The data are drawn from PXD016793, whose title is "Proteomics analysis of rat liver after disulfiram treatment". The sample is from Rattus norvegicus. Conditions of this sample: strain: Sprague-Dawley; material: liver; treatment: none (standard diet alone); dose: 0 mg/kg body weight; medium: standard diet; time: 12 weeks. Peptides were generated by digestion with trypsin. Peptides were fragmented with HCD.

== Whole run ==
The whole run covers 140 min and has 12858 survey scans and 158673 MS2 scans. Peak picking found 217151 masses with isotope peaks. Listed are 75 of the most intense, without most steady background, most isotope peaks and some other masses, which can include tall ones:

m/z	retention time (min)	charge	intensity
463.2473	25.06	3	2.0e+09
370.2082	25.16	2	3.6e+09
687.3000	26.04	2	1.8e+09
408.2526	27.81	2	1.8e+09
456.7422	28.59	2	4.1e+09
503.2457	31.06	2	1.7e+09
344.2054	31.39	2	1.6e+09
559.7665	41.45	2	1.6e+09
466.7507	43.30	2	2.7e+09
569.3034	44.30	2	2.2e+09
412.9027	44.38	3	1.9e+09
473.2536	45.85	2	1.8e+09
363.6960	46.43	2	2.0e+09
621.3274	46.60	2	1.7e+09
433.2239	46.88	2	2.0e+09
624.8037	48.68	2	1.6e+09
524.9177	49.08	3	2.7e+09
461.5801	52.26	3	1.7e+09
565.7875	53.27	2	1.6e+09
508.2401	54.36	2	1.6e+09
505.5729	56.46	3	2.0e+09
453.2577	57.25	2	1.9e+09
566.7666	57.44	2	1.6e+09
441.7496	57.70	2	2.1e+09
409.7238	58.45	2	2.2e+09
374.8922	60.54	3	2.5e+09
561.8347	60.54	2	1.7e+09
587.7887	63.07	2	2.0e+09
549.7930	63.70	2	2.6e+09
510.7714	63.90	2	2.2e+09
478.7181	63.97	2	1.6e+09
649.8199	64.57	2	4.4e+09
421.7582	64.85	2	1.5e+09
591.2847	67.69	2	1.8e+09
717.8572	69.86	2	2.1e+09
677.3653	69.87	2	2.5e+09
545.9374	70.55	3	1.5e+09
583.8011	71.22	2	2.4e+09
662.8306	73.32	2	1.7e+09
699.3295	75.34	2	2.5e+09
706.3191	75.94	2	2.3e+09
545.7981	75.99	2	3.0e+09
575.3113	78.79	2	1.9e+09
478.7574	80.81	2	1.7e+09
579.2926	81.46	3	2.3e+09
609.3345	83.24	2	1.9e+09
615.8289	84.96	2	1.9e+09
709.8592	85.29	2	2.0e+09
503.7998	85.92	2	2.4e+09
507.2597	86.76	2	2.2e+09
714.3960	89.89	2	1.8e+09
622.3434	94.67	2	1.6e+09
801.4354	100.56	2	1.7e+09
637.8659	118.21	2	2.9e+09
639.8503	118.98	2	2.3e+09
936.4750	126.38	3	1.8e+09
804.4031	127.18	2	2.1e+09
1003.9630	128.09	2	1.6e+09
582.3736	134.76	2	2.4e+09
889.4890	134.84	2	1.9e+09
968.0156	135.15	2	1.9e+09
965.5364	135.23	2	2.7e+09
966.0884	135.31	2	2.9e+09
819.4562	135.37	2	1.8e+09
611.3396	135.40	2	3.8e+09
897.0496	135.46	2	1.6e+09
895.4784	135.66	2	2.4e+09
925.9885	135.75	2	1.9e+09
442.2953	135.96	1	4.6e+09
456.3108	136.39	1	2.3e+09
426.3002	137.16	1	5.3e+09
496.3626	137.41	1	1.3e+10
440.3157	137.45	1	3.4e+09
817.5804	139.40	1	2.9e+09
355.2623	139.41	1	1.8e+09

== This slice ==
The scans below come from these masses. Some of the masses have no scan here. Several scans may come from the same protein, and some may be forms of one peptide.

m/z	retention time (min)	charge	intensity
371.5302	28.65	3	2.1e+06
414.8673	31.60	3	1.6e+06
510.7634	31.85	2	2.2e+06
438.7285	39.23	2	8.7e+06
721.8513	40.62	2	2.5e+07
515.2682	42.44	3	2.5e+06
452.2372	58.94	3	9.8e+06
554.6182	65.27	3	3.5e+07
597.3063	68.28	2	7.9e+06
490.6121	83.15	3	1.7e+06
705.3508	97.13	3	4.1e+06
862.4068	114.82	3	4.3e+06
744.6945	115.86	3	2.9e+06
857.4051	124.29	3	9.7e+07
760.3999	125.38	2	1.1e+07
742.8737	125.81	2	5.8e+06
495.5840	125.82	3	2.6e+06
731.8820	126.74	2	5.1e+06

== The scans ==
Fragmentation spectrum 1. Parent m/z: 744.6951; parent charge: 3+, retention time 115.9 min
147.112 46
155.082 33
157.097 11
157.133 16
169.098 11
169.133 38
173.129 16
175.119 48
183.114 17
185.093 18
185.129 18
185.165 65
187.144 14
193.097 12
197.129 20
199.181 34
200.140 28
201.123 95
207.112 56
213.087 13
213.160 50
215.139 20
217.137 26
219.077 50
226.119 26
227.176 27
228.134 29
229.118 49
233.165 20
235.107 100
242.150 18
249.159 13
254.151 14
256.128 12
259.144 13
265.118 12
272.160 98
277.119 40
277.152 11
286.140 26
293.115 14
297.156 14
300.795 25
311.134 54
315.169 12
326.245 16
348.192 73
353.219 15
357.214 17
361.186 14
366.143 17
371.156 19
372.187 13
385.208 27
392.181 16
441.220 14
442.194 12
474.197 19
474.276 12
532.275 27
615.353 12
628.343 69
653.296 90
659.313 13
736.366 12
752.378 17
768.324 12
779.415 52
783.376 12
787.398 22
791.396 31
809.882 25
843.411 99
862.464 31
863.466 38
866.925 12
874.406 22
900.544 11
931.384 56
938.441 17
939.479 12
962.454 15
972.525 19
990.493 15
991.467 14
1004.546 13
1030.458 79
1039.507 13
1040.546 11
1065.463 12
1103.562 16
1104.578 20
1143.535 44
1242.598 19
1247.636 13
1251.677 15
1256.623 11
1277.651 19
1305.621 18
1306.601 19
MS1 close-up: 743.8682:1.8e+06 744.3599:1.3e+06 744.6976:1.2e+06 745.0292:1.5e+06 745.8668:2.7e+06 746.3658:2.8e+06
Top hit: [Gln->pyro-Glu]-QLFEIDSVDTEGKGDIQQAR
Chance of being right: 80%
Runners-up: DLYANTVLSGGTTM[Oxidation]YPGIADR picked at isotope +1 (confidence 15%)
Peak annotations (first sequence):
175.119: y1
615.353: y5
787.398: y7
972.525: y9
659.313: y12^2
752.378: y14^2
809.882: y15^2
372.187: b3
1030.458: b9
385.208: y7-H2O^2
207.112: b2-H2O
197.129: a2

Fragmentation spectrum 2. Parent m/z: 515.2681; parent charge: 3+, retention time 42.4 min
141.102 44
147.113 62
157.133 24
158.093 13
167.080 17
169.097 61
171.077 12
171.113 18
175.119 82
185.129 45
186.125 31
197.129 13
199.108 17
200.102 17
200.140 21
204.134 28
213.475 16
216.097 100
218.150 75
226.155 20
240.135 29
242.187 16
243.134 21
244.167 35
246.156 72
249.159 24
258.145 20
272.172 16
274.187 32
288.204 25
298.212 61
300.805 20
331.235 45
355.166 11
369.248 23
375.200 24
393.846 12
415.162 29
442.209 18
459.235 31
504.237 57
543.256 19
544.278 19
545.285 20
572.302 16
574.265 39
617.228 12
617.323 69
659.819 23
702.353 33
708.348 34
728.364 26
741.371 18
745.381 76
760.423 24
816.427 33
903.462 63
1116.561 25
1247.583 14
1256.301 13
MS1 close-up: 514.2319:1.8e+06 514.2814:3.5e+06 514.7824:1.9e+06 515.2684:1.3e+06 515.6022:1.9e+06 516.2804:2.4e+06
Top hit: KPAMDAK[Carbamidomethyl]QIEEAR
Chance of being right: 75%
Peak annotations:
175.119: y1
246.156: y2
375.200: y3
504.237: y4
617.323: y5
745.381: y6
1116.561: y9
1247.583: y10
659.819: y11^2
708.348: y12^2
226.155: b2
543.256: b5
158.093: y1-NH3
728.364: y6-NH3
415.162: int. PAMD

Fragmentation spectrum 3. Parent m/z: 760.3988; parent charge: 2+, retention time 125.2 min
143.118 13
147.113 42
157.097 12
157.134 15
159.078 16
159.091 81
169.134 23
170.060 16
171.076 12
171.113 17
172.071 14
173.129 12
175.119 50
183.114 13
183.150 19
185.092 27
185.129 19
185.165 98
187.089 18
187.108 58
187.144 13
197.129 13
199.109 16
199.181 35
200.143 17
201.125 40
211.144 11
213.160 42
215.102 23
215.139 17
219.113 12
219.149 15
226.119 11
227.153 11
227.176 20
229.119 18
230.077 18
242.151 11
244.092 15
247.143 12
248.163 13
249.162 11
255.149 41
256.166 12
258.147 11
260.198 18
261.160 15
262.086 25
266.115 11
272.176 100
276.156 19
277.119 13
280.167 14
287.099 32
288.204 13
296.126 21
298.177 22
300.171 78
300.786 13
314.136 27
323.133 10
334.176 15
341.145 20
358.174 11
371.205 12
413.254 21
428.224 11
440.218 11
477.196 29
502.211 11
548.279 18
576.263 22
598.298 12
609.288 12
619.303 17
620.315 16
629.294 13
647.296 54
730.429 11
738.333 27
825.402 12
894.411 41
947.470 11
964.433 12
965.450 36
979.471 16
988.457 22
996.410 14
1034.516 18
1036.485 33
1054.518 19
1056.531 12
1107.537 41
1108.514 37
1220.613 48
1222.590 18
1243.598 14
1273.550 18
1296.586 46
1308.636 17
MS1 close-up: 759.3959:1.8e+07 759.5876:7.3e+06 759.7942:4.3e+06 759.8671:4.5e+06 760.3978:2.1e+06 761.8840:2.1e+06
Top hit: WLLAAAGVEFE[Carbamidomethyl]EK
Chance of being right: 40%
Peak annotations:
147.113: y1
276.156: y2
609.288: y4
738.333: y5
894.411: y7
965.450: y8
1036.485: y9
1107.537: y10
1220.613: y11
300.171: b2
413.254: b3
258.147: y2-H2O
272.176: a2
256.166: int. LAA
159.091: imm(W)

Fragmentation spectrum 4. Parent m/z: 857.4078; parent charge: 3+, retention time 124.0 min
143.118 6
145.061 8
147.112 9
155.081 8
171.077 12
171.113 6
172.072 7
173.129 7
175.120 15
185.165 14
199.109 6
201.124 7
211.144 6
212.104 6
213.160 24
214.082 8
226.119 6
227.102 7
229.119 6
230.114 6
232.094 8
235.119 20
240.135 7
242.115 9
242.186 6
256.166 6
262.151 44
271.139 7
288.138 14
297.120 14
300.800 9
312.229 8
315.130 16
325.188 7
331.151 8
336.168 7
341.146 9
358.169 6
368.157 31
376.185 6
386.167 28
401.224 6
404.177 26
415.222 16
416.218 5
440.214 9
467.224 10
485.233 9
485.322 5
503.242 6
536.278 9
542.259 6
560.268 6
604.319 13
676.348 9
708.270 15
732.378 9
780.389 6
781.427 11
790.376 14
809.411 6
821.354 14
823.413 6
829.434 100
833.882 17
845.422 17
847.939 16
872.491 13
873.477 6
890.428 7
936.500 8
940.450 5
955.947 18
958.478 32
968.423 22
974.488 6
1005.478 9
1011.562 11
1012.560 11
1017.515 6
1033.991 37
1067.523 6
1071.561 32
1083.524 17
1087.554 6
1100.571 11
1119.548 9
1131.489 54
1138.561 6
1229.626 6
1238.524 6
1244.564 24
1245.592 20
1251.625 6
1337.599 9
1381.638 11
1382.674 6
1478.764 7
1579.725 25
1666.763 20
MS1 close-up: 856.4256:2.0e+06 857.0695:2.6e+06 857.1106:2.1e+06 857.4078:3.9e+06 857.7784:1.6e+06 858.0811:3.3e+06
Top hit: SGSTAVGVMISPTHIYFINC[Carbamidomethyl]GDSR picked at isotope +1
Chance of being right: 99%
Peak annotations:
175.120: y1
262.151: y2
708.270: y6
821.354: y7
968.423: y8
1131.489: y9
1244.564: y10
1381.638: y11
1579.725: y13
1666.763: y14
833.882: y14^2
890.428: y15^2
955.947: y16^2
1005.478: y17^2
1033.991: y18^2
1083.524: y19^2
145.061: b2
232.094: b3
404.177: b5
503.242: b6
560.268: b7
790.376: b9
1087.554: b12
214.082: b3-H2O
315.130: b4-H2O
386.167: b5-H2O
485.233: b6-H2O
542.259: b7-H2O
376.185: a5
256.166: int. VGV
288.138: int. GVM
336.168: int. PTH
401.224: int. GVMI

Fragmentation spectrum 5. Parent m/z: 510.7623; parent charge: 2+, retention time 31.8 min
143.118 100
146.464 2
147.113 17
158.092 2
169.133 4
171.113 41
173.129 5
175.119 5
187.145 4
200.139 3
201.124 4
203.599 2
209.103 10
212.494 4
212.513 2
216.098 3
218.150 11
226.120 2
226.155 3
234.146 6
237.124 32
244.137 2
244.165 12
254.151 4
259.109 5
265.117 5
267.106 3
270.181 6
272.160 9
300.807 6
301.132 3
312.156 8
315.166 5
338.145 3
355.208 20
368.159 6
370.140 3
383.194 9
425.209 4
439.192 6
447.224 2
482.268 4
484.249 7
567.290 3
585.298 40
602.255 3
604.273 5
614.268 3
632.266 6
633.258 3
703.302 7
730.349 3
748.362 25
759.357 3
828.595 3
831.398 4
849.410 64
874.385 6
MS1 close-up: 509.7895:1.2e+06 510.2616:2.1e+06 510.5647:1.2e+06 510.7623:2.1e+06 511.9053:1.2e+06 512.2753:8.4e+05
Top hit: not identified

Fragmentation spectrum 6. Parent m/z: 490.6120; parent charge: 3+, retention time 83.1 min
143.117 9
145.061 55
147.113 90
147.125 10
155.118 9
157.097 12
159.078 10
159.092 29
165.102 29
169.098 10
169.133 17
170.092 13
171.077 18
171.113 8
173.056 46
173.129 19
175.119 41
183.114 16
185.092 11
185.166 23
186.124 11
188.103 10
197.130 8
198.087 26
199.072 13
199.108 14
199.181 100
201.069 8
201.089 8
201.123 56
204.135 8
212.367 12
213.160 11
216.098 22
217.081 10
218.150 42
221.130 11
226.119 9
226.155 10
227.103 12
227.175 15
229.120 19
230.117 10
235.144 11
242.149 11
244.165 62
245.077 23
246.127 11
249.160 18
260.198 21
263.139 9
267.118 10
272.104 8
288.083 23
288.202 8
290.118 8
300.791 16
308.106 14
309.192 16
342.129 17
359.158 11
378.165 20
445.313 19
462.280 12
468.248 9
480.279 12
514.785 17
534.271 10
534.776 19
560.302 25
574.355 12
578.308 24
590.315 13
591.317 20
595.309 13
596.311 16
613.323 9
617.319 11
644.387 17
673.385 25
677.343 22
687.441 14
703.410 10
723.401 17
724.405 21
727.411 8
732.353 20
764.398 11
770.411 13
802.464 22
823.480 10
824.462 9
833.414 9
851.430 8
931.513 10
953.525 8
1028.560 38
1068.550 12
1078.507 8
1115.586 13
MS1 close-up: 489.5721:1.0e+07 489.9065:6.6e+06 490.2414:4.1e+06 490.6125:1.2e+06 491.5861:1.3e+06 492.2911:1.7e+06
Top hit: LIQSPEDLEK[Carbamidomethyl]LK
Chance of being right: 75%
Peak annotations:
147.113: y1
260.198: y2
445.313: y3
574.355: y4
687.441: y5
802.464: y6
931.513: y7
1028.560: y8
514.785: y8^2
1115.586: y9
227.175: b2
613.323: y10-H2O^2
199.181: a2
342.129: int. PED

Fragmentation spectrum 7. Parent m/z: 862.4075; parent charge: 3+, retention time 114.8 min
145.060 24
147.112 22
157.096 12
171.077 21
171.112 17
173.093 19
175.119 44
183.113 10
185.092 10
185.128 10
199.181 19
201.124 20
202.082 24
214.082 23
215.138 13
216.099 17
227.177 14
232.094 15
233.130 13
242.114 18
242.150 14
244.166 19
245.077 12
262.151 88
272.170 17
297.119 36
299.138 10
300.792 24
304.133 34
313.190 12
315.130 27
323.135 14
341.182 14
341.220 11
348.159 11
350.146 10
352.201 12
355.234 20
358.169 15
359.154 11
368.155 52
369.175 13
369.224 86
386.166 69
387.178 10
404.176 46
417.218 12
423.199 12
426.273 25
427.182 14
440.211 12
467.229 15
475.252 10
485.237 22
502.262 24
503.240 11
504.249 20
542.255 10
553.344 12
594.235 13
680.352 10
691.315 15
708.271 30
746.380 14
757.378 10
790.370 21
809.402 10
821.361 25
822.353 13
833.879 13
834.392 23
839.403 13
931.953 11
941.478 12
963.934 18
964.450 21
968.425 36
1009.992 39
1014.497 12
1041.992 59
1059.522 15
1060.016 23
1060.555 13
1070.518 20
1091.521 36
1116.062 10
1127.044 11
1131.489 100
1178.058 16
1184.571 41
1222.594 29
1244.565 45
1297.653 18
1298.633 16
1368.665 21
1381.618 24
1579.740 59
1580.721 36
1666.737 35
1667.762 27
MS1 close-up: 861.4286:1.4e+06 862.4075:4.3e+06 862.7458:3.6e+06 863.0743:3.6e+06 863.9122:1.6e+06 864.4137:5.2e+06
Top hit: SGSTAVGVM[Oxidation]ISPTHIYFINC[Carbamidomethyl]GDSR
Chance of being right: 99%
Peak annotations:
175.119: y1
262.151: y2
594.235: y5
708.271: y6
821.361: y7
968.425: y8
1131.489: y9
1244.565: y10
1381.618: y11
691.315: y11^2
1579.740: y13
790.370: y13^2
1666.737: y14
833.879: y14^2
963.934: y16^2
1041.992: y18^2
1091.521: y19^2
1127.044: y20^2
145.060: b2
232.094: b3
404.176: b5
503.240: b6
809.402: b16^2
1009.992: y18-CH4SO^2
1059.522: y19-CH4SO^2
214.082: b3-H2O
315.130: b4-H2O
386.166: b5-H2O
485.237: b6-H2O
542.255: b7-H2O
475.252: a6
157.096: int. VG
171.112: int. AV
173.093: int. TA
183.113: int. IS-H2O
185.092: int. SP
201.124: int. IS
304.133: int. GVM[Oxidation]
348.159: int. M[Oxidation]IS
417.218: int. GVM[Oxidation]I
423.199: int. SPTH
1060.016: y19-CH4SO^2 13C
Probably co-isolated: IIQALNEC[Carbamidomethyl]LDALPPR, charge 2, m/z 861.96; its peaks: b2 227.177, y2 272.170, b3 355.234, y3 369.224, b4 426.273, y5 553.344, y10 1184.571, y11 1297.653

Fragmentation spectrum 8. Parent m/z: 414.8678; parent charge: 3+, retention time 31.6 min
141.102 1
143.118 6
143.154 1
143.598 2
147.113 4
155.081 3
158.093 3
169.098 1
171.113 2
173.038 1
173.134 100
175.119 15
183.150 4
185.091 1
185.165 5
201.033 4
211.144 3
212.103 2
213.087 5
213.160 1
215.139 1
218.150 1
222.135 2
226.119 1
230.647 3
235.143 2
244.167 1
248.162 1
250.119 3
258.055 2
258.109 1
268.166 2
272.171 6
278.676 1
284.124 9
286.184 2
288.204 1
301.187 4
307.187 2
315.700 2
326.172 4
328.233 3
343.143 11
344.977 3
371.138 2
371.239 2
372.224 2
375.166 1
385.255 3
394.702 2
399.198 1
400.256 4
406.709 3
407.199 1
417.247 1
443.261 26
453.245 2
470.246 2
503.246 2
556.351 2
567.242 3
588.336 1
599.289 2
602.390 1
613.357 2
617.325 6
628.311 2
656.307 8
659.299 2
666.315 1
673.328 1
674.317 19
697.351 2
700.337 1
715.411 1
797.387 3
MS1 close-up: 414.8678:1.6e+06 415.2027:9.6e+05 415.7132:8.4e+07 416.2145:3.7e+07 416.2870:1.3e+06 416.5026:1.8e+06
Top hit: APNYPTEGTHR
Chance of being right: 90%
Peak annotations:
175.119: y1
470.246: y4
599.289: y5
700.337: y6
797.387: y7
399.198: y7^2
169.098: b2
158.093: y1-NH3
141.102: a2

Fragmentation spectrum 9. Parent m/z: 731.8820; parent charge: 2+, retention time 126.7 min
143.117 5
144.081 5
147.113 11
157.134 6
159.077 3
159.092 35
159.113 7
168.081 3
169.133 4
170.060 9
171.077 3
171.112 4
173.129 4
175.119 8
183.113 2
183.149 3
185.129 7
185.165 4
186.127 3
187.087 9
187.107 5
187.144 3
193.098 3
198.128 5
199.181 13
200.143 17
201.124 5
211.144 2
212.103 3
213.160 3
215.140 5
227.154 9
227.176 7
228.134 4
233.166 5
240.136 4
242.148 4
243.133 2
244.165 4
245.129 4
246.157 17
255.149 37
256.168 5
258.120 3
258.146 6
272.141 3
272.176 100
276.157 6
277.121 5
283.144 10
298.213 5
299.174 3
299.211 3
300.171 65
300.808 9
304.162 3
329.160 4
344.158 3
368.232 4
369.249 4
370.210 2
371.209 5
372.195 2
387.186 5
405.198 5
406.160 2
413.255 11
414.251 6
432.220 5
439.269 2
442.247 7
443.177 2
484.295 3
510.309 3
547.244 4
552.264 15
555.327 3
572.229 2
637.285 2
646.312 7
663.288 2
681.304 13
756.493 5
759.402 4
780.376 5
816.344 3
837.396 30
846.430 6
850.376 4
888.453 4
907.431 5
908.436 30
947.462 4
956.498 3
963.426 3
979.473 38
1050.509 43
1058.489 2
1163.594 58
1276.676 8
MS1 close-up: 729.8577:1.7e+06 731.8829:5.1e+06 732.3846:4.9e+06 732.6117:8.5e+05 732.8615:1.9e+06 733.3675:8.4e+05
Top hit: WLLAAAGVEFEEK
Chance of being right: 99%
Peak annotations:
147.113: y1
276.157: y2
405.198: y3
552.264: y4
681.304: y5
780.376: y6
837.396: y7
908.436: y8
979.473: y9
1050.509: y10
1163.594: y11
1276.676: y12
300.171: b2
413.255: b3
484.295: b4
555.327: b5
258.146: y2-H2O
387.186: y3-H2O
272.176: a2
157.134: int. LA-CO
185.129: int. LA
199.181: int. LL-CO
227.176: int. LL
228.134: int. AGV
277.121: int. EF
298.213: int. LLA
369.249: int. LLAA
406.160: int. EFE
159.092: imm(W)

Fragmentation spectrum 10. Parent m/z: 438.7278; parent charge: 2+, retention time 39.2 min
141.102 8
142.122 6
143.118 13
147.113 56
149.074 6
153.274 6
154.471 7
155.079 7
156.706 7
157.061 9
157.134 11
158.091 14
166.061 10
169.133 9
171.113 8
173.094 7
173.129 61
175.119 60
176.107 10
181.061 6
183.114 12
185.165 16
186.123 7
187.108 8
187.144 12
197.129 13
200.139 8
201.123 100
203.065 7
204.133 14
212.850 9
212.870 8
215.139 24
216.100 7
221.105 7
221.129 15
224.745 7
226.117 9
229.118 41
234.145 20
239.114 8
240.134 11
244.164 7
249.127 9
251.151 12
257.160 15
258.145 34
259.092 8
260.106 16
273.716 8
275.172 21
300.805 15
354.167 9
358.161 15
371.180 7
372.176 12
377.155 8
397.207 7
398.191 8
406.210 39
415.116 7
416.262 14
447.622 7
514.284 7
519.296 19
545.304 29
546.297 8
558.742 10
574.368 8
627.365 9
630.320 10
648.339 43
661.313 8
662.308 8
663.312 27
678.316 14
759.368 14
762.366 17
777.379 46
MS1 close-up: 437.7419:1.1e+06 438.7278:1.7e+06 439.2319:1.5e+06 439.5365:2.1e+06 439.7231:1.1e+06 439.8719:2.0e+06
Top hit: VEEIMQK
Chance of being right: 99%
Peak annotations:
147.113: y1
275.172: y2
406.210: y3
519.296: y4
648.339: y5
777.379: y6
229.118: b2
358.161: b3
257.160: y2-H2O
258.145: y2-NH3
759.368: y6-H2O
201.123: a2
354.167: int. EEI-H2O
372.176: int. EEI

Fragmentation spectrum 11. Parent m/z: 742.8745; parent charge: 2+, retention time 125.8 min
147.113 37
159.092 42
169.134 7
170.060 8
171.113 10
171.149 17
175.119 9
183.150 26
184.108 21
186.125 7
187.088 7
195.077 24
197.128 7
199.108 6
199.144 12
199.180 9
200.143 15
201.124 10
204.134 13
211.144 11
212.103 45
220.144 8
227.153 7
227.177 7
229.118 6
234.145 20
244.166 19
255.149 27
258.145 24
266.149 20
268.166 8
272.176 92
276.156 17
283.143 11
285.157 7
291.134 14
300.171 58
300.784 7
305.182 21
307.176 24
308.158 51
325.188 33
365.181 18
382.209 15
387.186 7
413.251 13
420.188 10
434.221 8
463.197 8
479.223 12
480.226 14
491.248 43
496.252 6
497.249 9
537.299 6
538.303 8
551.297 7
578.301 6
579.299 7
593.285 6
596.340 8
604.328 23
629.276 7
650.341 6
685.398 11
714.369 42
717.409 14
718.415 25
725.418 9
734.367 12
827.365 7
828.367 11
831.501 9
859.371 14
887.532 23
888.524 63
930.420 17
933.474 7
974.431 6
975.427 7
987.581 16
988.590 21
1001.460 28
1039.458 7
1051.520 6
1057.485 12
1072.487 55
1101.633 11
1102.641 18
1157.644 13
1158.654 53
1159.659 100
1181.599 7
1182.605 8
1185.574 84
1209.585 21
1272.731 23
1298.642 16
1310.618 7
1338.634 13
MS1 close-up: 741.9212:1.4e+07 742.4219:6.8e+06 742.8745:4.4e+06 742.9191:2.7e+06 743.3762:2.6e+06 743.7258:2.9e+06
Against scan 9, this peptide measures about 21.99 Da heavier. Shared peaks include that scan's b2, b3, y1 and y2. Moved by the same mass: that scan's y7 to 859.371, y8 to 930.420, y9 to 1001.460, y10 to 1072.487, y11 to 1185.574.
Top hit: WLLAAAGVEFEEK + a sodium ion in place of a proton (+21.982 Da) (site open)
Chance of being right: 90%
Peak annotations:
147.113: y1
276.156: y2
859.371: y7
930.420: y8
1001.460: y9
1072.487: y10
1185.574: y11
593.285: y11^2
1298.642: y12
300.171: b2
413.251: b3
933.474: b9
1209.585: b11
1338.634: b12
258.145: y2-H2O
387.186: y3-H2O
272.176: a2
1181.599: a11
734.367: p-NH3^2
159.092: imm(W)
1182.605: a11 13C

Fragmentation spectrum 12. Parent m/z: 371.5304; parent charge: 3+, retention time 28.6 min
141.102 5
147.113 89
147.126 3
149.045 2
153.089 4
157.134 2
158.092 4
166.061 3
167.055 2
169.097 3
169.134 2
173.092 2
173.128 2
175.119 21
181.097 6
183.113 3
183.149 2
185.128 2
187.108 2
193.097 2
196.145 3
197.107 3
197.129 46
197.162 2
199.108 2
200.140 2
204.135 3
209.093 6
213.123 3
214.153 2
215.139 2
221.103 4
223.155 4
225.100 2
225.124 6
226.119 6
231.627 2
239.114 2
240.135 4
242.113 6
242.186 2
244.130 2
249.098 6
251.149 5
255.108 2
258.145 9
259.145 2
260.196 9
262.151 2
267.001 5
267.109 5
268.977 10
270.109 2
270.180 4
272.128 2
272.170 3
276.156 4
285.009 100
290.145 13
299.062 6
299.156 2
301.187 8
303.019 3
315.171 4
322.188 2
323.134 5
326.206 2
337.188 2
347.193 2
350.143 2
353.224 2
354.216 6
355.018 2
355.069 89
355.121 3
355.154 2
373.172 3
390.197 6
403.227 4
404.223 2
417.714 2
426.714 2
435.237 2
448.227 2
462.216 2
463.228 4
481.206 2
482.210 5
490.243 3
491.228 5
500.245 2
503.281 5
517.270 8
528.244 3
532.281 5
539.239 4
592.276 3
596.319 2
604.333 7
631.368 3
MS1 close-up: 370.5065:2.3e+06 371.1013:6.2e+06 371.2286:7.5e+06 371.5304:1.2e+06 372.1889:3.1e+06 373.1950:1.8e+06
Top hit: no peptide assigned

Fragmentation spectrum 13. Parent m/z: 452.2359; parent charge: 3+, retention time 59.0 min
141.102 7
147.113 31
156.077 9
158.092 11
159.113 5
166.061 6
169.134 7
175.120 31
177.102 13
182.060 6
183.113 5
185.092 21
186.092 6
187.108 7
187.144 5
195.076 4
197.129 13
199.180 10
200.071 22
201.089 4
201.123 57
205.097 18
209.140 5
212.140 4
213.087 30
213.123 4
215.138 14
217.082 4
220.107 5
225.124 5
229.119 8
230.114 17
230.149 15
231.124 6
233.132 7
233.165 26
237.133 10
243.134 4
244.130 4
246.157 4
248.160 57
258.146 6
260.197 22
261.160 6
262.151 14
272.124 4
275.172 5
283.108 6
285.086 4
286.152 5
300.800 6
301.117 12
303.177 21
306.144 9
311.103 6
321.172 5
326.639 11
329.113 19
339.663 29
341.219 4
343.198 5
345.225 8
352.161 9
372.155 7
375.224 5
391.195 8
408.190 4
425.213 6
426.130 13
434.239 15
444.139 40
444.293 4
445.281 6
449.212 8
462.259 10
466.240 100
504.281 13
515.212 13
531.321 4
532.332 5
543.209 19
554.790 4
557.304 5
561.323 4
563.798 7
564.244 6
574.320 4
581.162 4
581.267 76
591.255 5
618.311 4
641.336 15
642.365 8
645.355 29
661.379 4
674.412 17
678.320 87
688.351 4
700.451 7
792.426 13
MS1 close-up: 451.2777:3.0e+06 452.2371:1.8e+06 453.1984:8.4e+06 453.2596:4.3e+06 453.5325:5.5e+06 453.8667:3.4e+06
Top hit: DLELDKHLESR
Chance of being right: 90%
Peak annotations:
175.120: y1
262.151: y2
391.195: y3
504.281: y4
641.336: y5
321.172: y5^2
563.798: y9^2
229.119: b2
158.092: y1-NH3
244.130: y4-NH3^2
554.790: y9-H2O^2
201.123: a2

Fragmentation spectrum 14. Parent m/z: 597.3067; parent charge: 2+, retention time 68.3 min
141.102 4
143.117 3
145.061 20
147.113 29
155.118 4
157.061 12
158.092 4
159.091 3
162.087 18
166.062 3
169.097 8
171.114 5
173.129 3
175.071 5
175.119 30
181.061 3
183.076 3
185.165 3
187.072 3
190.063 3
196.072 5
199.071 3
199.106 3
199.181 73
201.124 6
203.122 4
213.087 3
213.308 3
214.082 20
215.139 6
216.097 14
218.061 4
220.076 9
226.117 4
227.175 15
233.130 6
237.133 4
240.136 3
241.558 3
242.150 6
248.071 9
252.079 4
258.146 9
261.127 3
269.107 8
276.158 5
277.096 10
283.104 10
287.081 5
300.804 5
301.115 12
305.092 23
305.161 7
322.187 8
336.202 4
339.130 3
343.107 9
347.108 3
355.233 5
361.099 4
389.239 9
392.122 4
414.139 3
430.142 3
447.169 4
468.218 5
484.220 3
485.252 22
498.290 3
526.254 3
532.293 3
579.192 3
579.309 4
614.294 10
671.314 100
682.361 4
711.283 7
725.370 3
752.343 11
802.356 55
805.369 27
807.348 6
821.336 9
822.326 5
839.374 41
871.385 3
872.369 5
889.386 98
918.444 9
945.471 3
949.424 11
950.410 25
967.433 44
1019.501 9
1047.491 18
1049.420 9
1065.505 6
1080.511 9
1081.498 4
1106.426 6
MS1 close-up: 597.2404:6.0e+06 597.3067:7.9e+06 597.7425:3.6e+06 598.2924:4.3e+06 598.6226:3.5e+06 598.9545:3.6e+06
Top hit: LIQSPEDLEK and a sodium ion in place of a proton (+21.982 Da), position not fixed by the fragments
Chance of being right: 90%
Peak annotations:
147.113: y1
276.158: y2
389.239: y3
752.343: y6
839.374: y7
967.433: y8
484.220: y8^2
1080.511: y9
227.175: b2
355.233: b3
805.369: b7
1047.491: b9
258.146: y2-H2O
949.424: y8-H2O
950.410: y8-NH3
199.181: a2
1019.501: a9

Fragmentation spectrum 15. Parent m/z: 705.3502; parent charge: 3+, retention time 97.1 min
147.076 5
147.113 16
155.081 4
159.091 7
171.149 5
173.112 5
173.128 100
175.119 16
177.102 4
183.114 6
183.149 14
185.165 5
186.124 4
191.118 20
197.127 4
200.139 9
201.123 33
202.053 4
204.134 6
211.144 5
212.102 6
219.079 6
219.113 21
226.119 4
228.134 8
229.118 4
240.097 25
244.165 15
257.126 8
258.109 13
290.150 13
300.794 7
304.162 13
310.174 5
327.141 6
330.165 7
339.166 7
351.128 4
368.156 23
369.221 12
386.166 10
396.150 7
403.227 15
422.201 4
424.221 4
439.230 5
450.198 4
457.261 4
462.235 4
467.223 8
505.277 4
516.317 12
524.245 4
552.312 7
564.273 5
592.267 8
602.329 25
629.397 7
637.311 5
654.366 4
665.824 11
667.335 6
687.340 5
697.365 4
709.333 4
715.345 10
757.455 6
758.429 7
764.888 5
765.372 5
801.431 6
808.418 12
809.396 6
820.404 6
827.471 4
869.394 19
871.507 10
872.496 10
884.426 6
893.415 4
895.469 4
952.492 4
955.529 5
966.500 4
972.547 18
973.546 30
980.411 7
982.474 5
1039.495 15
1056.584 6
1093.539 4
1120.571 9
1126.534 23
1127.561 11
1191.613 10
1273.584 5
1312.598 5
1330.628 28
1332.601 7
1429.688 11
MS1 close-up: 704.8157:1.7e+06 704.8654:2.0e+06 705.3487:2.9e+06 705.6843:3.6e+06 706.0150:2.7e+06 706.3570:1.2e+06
Top hit: SIEQQVVGFSGLSDDKNYK
Chance of being right: 99%
Peak annotations:
147.113: y1
310.174: y2
424.221: y3
552.312: y4
667.335: y5
869.394: y7
982.474: y8
1039.495: y9
1126.534: y10
1273.584: y11
637.311: y11^2
1330.628: y12
665.824: y12^2
1429.688: y13
715.345: y13^2
764.888: y14^2
201.123: b2
330.165: b3
147.076: y2-NH3^2
1312.598: y12-H2O
820.404: y15-NH3^2
884.426: y16-NH3^2
183.114: b2-H2O
173.128: a2
368.156: int. EQQ-H2O
386.166: int. EQQ

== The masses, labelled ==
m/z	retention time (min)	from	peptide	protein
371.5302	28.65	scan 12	unknown	-
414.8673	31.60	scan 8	APNYPTEGTHR	Nif3l1
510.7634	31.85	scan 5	unknown	-
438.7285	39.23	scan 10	VEEIMQK	Ppm1b
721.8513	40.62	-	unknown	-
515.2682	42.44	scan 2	KPAMDAK[Carbamidomethyl]QIEEAR (uncertain)	Gsta2, if the peptide is right
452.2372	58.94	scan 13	DLELDKHLESR	Ppm1b
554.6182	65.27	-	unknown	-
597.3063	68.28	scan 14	LIQSPEDLEK with a sodium ion in place of a proton (+21.982 Da) (unlocalised)	Gsta2
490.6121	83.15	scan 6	LIQSPEDLEK[Carbamidomethyl]LK (uncertain)	Gsta2, if the peptide is right
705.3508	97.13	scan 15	SIEQQVVGFSGLSDDKNYK	Bag5
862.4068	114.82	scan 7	SGSTAVGVM[Oxidation]ISPTHIYFINC[Carbamidomethyl]GDSR	Ppm1b
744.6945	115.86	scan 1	[Gln->pyro-Glu]-QLFEIDSVDTEGKGDIQQAR (uncertain)	Bag5, if the peptide is right
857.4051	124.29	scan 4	SGSTAVGVMISPTHIYFINC[Carbamidomethyl]GDSR picked at isotope +1	Ppm1b
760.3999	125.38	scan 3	WLLAAAGVEFE[Carbamidomethyl]EK (only a guess)	Gsta2, if the peptide is right
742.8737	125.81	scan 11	WLLAAAGVEFEEK plus a sodium ion in place of a proton (+21.982 Da), site not determined	Gsta2
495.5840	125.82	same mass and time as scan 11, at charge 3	WLLAAAGVEFEEK and a sodium ion in place of a proton (+21.982 Da), position not fixed by the fragments	Gsta2
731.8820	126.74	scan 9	WLLAAAGVEFEEK	Gsta2

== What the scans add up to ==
- Scans 4, 7, 10 and 13: 3 peptides of Protein phosphatase 1B (Ppm1b, P35815). These scans cover residues 130-153 and 309-326 of its 390 residues.
- Scans 9, 11 and 14: 2 peptides of Glutathione S-transferase alpha-2 (Gsta2, P04903). These scans cover residues 21-43 of its 222 residues. Scans 2, 3 and 6 may belong here too.